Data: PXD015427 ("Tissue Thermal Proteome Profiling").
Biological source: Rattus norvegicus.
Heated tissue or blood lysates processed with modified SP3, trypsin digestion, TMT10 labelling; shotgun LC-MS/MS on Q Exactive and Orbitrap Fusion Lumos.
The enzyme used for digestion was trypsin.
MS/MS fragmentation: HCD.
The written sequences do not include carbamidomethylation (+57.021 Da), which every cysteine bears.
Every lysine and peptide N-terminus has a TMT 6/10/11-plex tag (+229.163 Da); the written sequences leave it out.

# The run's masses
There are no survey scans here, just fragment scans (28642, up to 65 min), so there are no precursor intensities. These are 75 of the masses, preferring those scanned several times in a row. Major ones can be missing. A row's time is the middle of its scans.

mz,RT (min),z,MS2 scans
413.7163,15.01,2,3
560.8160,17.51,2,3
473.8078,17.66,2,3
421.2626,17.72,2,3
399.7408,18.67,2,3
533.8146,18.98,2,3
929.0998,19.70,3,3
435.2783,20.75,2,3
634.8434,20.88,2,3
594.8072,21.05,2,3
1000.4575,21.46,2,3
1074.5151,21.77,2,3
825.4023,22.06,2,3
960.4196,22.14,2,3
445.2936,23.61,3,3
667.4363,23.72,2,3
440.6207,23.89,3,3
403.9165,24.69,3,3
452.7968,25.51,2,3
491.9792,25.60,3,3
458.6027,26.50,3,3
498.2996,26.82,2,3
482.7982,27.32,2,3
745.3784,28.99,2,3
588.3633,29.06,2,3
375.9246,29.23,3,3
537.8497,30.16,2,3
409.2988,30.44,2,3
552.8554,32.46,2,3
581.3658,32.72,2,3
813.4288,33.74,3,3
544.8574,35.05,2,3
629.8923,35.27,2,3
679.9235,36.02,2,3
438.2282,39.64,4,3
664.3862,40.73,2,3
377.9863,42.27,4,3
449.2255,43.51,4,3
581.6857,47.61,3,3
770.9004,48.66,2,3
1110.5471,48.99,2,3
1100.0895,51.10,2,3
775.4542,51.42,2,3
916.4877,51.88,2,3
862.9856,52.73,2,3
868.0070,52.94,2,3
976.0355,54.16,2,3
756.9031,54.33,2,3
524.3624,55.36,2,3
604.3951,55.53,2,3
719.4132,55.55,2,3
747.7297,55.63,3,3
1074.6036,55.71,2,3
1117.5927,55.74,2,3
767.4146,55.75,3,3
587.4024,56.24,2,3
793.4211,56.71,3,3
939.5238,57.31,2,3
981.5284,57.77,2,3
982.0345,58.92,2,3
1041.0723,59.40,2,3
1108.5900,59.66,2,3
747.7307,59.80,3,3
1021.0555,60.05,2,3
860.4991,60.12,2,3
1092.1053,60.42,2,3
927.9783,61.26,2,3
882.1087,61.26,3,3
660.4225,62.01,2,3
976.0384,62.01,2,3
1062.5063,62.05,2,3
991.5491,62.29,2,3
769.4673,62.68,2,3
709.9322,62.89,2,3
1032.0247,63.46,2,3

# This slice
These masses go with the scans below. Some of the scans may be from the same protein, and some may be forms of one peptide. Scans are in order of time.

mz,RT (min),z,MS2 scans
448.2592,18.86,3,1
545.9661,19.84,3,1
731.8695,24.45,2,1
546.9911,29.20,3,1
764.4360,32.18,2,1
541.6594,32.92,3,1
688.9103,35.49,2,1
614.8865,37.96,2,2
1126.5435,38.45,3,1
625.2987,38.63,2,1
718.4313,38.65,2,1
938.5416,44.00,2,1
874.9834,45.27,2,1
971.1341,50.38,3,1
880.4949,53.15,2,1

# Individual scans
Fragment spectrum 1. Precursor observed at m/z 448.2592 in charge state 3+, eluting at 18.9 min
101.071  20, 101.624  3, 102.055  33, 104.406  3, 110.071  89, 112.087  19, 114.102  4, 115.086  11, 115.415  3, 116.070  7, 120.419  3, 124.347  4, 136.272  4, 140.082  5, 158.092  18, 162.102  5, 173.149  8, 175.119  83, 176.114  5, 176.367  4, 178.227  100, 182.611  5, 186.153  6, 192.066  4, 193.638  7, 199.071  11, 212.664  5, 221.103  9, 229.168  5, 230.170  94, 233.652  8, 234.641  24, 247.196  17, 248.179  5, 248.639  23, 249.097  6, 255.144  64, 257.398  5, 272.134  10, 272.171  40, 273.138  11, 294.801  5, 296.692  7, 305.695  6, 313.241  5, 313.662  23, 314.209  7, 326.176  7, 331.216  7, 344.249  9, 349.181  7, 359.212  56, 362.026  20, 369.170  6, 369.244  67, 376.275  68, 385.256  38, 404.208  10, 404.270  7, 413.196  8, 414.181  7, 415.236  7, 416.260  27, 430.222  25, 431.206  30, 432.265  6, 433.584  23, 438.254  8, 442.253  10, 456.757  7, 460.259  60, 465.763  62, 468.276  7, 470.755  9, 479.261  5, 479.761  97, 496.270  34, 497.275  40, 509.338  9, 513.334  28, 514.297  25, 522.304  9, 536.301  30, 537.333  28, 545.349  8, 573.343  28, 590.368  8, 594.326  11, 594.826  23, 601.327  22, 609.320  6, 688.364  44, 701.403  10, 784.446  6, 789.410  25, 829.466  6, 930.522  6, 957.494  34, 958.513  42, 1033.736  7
Interpreted peaks:
mz,ion
175.12,y1
272.17,y2
385.26,y3
514.30,y4
601.33,y5
688.36,y6
789.41,y7
957.49,y9
193.64,b1²⁺
829.47,b6
415.24,b6²⁺
958.51,b7
479.76,b7²⁺
536.30,b8²⁺
158.09,y1-NH3
255.14,y2-NH3
497.28,y4-NH3
233.65,b2-NH3²⁺
537.33,b3-NH3
470.76,b7-H2O²⁺
930.52,a7
442.25,prec-H2O³⁺
102.06,imm E
112.09,imm R-NH3
230.17,intact tag
Possible sequences: {"RPATSSELPR": 0.99}
From: RING finger protein 37 (Ubox5, Q3T1H9)

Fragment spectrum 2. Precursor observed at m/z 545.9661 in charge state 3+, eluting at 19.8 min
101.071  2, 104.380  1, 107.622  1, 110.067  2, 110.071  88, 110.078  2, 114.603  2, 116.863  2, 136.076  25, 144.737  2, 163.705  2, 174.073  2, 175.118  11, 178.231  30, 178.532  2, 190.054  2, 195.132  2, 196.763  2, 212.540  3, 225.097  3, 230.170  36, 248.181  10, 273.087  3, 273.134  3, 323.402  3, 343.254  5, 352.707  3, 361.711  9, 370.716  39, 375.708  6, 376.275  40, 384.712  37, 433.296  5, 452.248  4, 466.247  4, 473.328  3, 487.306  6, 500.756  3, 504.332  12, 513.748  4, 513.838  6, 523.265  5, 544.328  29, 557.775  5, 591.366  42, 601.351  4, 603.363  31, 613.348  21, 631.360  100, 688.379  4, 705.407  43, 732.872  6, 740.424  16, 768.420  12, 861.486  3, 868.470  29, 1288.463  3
Interpreted peaks:
mz,ion
376.28,y1
504.33,y2
591.37,y3
705.41,y4
868.47,y5
343.25,b1
487.31,b3
544.33,b4
631.36,b5
768.42,b6
384.71,b6²⁺
466.25,b7²⁺
523.27,b8²⁺
688.38,y4-NH3
613.35,b5-H2O
375.71,b6-H2O²⁺
557.78,b9-H2O²⁺
603.36,a5
740.42,a6
225.10,int(SH)
101.07,imm Q
110.07,imm H
136.08,imm Y
230.17,intact tag
Possible sequences: {"LSGGSHYNSQK": 0.99}
From: Family with sequence similarity 76, member A (Fam76a, D3ZEU8)

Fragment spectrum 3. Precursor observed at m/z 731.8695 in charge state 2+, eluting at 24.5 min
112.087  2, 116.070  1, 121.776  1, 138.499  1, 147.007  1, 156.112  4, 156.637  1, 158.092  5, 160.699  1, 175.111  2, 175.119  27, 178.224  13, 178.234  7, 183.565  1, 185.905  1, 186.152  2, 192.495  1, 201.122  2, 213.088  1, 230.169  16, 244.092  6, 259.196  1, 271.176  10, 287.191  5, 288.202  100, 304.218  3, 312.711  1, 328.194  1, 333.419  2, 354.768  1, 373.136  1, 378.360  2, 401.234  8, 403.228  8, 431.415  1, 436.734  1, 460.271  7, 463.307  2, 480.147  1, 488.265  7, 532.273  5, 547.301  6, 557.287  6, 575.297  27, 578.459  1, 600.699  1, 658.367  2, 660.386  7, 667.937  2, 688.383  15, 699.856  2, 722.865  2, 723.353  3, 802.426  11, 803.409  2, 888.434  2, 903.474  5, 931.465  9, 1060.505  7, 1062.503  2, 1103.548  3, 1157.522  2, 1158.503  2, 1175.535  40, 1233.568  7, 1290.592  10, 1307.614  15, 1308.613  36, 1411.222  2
Interpreted peaks:
mz,ion
175.12,y1
288.20,y2
403.23,y3
532.27,y4
888.43,y7
1062.50,y9
287.19,b1
401.23,b2
488.27,b3
575.30,b4
688.38,b5
802.43,b6
931.47,b7
1060.51,b8
1175.54,b9
158.09,y1-NH3
271.18,y2-NH3
557.29,b4-H2O
1157.52,b9-H2O
1158.50,b9-NH3
259.20,a1
460.27,a3
547.30,a4
660.39,a5
903.47,a7
722.87,prec-H2O²⁺
723.35,prec-NH3²⁺
201.12,int(SI)
244.09,int(NE)
373.14,int(NEE)
112.09,imm R-NH3
230.17,intact tag
Possible sequences: {"GNSSINEEDLR": 0.99}
From: Dynein axonemal heavy chain 12 (Dnah12, Q923J6)

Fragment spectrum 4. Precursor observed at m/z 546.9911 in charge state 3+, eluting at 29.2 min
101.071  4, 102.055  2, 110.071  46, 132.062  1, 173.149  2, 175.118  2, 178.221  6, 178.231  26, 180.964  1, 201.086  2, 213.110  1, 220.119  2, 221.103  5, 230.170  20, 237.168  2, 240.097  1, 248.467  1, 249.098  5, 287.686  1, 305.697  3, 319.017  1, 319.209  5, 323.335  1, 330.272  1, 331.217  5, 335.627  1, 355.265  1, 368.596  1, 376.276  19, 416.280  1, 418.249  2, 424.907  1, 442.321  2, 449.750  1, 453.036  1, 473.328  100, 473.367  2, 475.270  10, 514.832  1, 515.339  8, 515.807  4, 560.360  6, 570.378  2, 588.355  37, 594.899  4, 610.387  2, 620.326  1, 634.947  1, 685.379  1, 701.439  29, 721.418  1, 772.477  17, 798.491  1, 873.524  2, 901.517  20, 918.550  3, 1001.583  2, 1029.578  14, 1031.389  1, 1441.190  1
Interpreted peaks:
mz,ion
376.28,y1
473.33,y2
237.17,y2²⁺
610.39,y3
305.70,y3²⁺
331.22,b1
418.25,b2
475.27,b3
588.36,b4
701.44,b5
772.48,b6
901.52,b7
1029.58,b8
721.42,y4-NH3
560.36,a4
873.52,a7
1001.58,a8
201.09,int(AE)
101.07,imm Q
102.06,imm E
110.07,imm H
230.17,intact tag
Possible sequences: {"TSGLLAEQHPK": 0.99}
From: Dynein axonemal heavy chain 12 (Dnah12, Q923J6)

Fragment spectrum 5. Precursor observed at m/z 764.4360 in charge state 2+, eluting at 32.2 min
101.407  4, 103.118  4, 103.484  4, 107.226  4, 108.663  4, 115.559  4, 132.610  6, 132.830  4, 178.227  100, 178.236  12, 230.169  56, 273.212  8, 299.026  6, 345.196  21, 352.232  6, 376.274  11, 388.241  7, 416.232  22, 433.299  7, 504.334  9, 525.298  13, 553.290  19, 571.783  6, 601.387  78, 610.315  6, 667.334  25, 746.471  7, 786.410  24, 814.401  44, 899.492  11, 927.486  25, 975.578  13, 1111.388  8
Interpreted peaks:
mz,ion
376.27,y1
433.30,y2
504.33,y3
601.39,y4
975.58,y8
345.20,b1
416.23,b2
553.29,b3
610.32,b4
667.33,b5
814.40,b6
927.49,b7
388.24,a2
525.30,a3
786.41,a6
899.49,a7
230.17,intact tag
Possible sequences: {"DAHGGFIPAGK": 0.99}
From: Zonadhesin (Zan, A0A8I6G404)

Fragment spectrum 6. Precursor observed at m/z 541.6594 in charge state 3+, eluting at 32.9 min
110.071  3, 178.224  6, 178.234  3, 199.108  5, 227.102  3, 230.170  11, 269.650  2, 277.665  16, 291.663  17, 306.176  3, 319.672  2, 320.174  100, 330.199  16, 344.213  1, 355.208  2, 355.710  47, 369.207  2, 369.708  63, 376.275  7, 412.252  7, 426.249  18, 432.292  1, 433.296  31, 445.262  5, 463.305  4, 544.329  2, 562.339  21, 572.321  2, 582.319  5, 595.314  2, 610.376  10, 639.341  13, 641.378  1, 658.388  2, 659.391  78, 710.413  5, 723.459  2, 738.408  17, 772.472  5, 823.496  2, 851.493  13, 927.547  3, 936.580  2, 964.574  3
Interpreted peaks:
mz,ion
376.28,y1
433.30,y2
562.34,y3
659.39,y4
330.20,y4²⁺
772.47,y5
344.21,b1
445.26,b2
582.32,b3
291.66,b3²⁺
639.34,b4
320.17,b4²⁺
738.41,b5
369.71,b5²⁺
851.49,b6
426.25,b6²⁺
964.57,b7
544.33,y3-H2O
641.38,y4-H2O
710.41,a5
823.50,a6
936.58,a7
199.11,int(PE-CO)
227.10,int(PE)
110.07,imm H
230.17,intact tag
Possible sequences: {"NTHGVLIPEGK": 0.99}
From: Zonadhesin (Zan, A0A8I6G404)

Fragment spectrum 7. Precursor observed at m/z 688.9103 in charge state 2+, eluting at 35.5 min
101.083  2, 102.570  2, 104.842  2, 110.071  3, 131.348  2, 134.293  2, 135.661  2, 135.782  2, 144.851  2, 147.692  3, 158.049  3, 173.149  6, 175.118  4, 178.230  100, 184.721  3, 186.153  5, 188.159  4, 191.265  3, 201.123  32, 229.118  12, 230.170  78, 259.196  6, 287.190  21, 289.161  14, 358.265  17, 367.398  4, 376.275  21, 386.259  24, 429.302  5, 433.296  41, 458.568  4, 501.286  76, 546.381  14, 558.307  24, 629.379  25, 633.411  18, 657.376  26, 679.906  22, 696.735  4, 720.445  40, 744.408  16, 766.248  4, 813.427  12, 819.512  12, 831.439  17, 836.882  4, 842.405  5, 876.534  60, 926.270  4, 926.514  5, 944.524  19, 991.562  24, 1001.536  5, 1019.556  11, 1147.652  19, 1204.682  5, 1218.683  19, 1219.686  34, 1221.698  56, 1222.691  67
Interpreted peaks:
mz,ion
376.28,y1
433.30,y2
546.38,y3
633.41,y4
720.45,y5
819.51,y6
876.53,y7
991.56,y8
287.19,b1
386.26,b2
501.29,b3
558.31,b4
657.38,b5
744.41,b6
831.44,b7
944.52,b8
1001.54,b9
813.43,b7-H2O
926.51,b8-H2O
259.20,a1
358.27,a2
629.38,a5
679.91,prec-H2O²⁺
201.12,int(SL)
230.17,intact tag
Possible sequences: {"GVDGVSSLGK": 0.99}
From: Zonadhesin (Zan, A0A8I6G404)

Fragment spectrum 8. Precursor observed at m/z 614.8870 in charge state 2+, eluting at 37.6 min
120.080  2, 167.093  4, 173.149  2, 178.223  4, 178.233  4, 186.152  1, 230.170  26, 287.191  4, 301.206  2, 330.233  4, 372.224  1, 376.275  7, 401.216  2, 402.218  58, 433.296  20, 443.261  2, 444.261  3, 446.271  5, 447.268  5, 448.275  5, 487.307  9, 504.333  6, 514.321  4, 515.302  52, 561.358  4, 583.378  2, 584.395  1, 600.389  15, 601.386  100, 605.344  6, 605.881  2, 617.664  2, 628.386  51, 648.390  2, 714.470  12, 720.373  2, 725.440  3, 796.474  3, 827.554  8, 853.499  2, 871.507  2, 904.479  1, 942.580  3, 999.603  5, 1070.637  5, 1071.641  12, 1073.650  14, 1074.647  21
Interpreted peaks:
mz,ion
376.28,y1
433.30,y2
504.33,y3
601.39,y4
714.47,y5
827.55,y6
942.58,y7
287.19,b1
402.22,b2
515.30,b3
628.39,b4
725.44,b5
796.47,b6
853.50,b7
583.38,y4-H2O
487.31,a3
600.39,a4
605.88,prec-H2O²⁺
230.17,intact tag
Possible sequences: {"GDIIPAGK": 0.99}
From: Zonadhesin (Zan, A0A8I6G404)

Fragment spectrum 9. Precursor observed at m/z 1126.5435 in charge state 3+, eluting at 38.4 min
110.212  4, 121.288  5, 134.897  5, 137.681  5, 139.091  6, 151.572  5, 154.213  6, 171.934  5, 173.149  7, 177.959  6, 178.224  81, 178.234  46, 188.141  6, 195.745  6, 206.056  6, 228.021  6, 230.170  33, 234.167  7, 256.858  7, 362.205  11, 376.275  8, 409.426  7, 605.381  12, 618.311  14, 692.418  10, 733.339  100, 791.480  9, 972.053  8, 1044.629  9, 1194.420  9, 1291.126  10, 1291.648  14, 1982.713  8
Interpreted peaks:
mz,ion
376.28,y1
605.38,y4
692.42,y5
791.48,y6
1044.63,y9
618.31,b3
733.34,b4
362.21,a1
230.17,intact tag
Possible sequences: {"CLDDPPTEIREEEDEM[Oxidation]EPGVVSGTAK": 0.90}
From: Phosphatidylinositol 4-kinase beta (Pi4kb, O08561)

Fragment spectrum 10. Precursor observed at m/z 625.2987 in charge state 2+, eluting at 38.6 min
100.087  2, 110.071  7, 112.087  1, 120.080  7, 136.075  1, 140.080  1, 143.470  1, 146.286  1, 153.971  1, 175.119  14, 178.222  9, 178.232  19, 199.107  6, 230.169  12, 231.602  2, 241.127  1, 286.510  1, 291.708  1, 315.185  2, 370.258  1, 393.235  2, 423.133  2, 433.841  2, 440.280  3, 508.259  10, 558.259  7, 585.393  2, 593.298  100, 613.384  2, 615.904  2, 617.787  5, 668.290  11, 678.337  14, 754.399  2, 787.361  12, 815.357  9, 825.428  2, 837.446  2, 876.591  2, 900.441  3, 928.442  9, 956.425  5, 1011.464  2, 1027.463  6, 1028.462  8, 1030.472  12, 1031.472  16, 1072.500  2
Interpreted peaks:
mz,ion
175.12,y1
393.24,b1
508.26,b2
668.29,b3
815.36,b4
928.44,b5
678.34,y5-CH4SO
787.36,a4
900.44,a5
593.30,prec-CH4SO²⁺
112.09,imm R-NH3
120.08,imm F
136.08,imm Y
230.17,intact tag
Possible sequences: {"YDCFLM[Oxidation]R": 0.99}
From: Steryl-sulfatase (Arsl, Q32KK0)

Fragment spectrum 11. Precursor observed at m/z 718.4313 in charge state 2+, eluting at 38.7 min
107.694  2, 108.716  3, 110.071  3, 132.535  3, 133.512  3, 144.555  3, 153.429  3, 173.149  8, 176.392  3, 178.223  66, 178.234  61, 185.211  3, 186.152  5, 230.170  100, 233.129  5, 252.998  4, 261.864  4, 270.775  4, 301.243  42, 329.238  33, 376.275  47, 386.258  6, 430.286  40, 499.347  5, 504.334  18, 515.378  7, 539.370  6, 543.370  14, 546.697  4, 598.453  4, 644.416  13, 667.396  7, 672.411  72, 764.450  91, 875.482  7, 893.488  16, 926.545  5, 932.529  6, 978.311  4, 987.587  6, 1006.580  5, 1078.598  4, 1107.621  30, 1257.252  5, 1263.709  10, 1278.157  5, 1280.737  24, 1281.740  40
Interpreted peaks:
mz,ion
376.28,y1
504.33,y2
667.40,y3
764.45,y4
893.49,y5
1006.58,y6
1107.62,y7
329.24,b1
430.29,b2
543.37,b3
672.41,b4
932.53,b6
875.48,y5-H2O
301.24,a1
515.38,a3
644.42,a4
230.17,intact tag
Possible sequences: {"VTIEPYQK": 0.99}
From: Dynein axonemal heavy chain 12 (Dnah12, Q923J6)

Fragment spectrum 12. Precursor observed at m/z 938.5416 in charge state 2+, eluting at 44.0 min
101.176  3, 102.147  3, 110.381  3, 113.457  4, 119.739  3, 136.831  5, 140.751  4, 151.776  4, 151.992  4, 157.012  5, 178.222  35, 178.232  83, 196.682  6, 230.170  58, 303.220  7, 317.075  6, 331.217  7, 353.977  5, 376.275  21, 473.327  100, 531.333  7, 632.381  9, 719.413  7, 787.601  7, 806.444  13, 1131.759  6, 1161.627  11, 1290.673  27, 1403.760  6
Interpreted peaks:
mz,ion
376.28,y1
473.33,y2
331.22,b1
531.33,b3
632.38,b4
719.41,b5
806.44,b6
1161.63,b9
1290.67,b10
1403.76,b11
303.22,a1
230.17,intact tag
Possible sequences: {"TLSTSSIQNEIPK": 0.99}
From: Family with sequence similarity 76, member A (Fam76a, D3ZEU8)

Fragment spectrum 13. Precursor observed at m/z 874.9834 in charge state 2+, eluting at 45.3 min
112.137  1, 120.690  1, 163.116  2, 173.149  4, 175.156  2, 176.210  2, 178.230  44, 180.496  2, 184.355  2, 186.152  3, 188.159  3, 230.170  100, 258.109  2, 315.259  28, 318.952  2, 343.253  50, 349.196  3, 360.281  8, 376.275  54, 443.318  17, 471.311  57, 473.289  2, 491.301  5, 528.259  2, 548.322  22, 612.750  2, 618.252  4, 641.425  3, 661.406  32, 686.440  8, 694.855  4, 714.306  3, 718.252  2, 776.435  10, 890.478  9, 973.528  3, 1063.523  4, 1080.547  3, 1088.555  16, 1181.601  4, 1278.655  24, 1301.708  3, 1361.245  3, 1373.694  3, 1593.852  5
Interpreted peaks:
mz,ion
376.28,y1
491.30,y2
548.32,y3
661.41,y4
776.44,y5
890.48,y6
1080.55,y7
1181.60,y8
1278.66,y9
343.25,b1
471.31,b2
973.53,b6
1088.56,b7
1373.69,b10
473.29,y2-H2O
1063.52,y7-NH3
694.86,y10-H2O²⁺
315.26,a1
443.32,a2
618.25,int(PTW[Trp->Kynurenin]ND)
230.17,intact tag
Possible sequences: {"LQPTW[Trp->Kynurenin]NDLGDK": 0.90}
From: protein disulfide-isomerase (Txndc5, A0ABK0M279)

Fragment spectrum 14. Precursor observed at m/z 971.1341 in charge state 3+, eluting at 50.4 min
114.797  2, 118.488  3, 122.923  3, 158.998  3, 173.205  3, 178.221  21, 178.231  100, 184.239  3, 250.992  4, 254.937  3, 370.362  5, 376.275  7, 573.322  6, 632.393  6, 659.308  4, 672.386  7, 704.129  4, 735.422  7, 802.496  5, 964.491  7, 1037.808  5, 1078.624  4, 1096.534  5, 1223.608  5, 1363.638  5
Interpreted peaks:
mz,ion
376.28,y1
632.39,y3
802.50,y5
735.42,b5
964.49,b7
Possible sequences: {"ASSFLDNCVTDM[Oxidation]CSFQGLQQK at M+1": 0.90}
From: Zonadhesin (Zan, A0A8I6G404)

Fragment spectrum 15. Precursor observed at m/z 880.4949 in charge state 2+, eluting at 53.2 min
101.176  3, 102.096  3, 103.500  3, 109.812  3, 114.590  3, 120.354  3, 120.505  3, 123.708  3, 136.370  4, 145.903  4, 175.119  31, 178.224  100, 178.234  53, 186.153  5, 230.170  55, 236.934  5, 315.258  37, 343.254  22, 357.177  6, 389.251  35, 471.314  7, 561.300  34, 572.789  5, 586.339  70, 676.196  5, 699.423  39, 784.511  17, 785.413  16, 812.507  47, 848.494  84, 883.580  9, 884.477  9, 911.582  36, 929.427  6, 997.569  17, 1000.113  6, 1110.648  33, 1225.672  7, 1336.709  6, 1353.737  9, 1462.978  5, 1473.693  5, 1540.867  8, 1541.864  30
Interpreted peaks:
mz,ion
175.12,y1
389.25,y3
343.25,b1
471.31,b2
586.34,b3
699.42,b4
812.51,b5
911.58,b6
785.41,y7-CH4SO
884.48,y8-CH4SO
997.57,y9-CH4SO
1110.65,y10-CH4SO
1225.67,y11-CH4SO
1353.74,b10-H2O
315.26,a1
784.51,a5
883.58,a6
848.49,prec-CH4SO²⁺
357.18,int(QDI)
230.17,intact tag
Possible sequences: {"IQDIIVPTM[Oxidation]DTIR": 0.99}
From: Dynein axonemal heavy chain 12 (Dnah12, Q923J6)

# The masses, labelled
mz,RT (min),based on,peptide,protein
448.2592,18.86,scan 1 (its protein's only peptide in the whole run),RPATSSELPR,Ubox5 (rests on one peptide)
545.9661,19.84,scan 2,LSGGSHYNSQK,Fam76a
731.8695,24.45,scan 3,GNSSINEEDLR,Dnah12
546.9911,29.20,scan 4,TSGLLAEQHPK,Dnah12
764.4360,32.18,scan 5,DAHGGFIPAGK,Zan
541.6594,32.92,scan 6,NTHGVLIPEGK,Zan
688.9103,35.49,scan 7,GVDGVSSLGK,Zan
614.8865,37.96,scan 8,GDIIPAGK,Zan
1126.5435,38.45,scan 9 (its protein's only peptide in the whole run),CLDDPPTEIREEEDEM[Oxidation]EPGVVSGTAK,Pi4kb (rests on one peptide)
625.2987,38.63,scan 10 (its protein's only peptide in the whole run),YDCFLM[Oxidation]R,Arsl (rests on one peptide)
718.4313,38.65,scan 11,VTIEPYQK,Dnah12
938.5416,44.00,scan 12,TLSTSSIQNEIPK,Fam76a
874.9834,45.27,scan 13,LQPTW[Trp->Kynurenin]NDLGDK,Txndc5
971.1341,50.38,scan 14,ASSFLDNCVTDM[Oxidation]CSFQGLQQK at M+1,Zan
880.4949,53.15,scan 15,IQDIIVPTM[Oxidation]DTIR,Dnah12

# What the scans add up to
- Scans 2 and 12: 2 peptides of Family with sequence similarity 76, member A (Fam76a, D3ZEU8). These scans cover residues 175-198 of its 319 residues.
- Scans 3, 4, 11 and 15: 4 peptides of Dynein axonemal heavy chain 12 (Dnah12, Q923J6). These scans cover residues 681-688, 1861-1873, 2170-2180 and 3007-3017 of its 3092 residues.
- Scans 5, 6, 7, 8 and 14: 5 peptides of Zonadhesin (Zan, A0A8I6G404). These scans cover residues 2140-2149, 2308-2328, 5030-5040, 5384-5394 and 5627-5634 of its 6192 residues.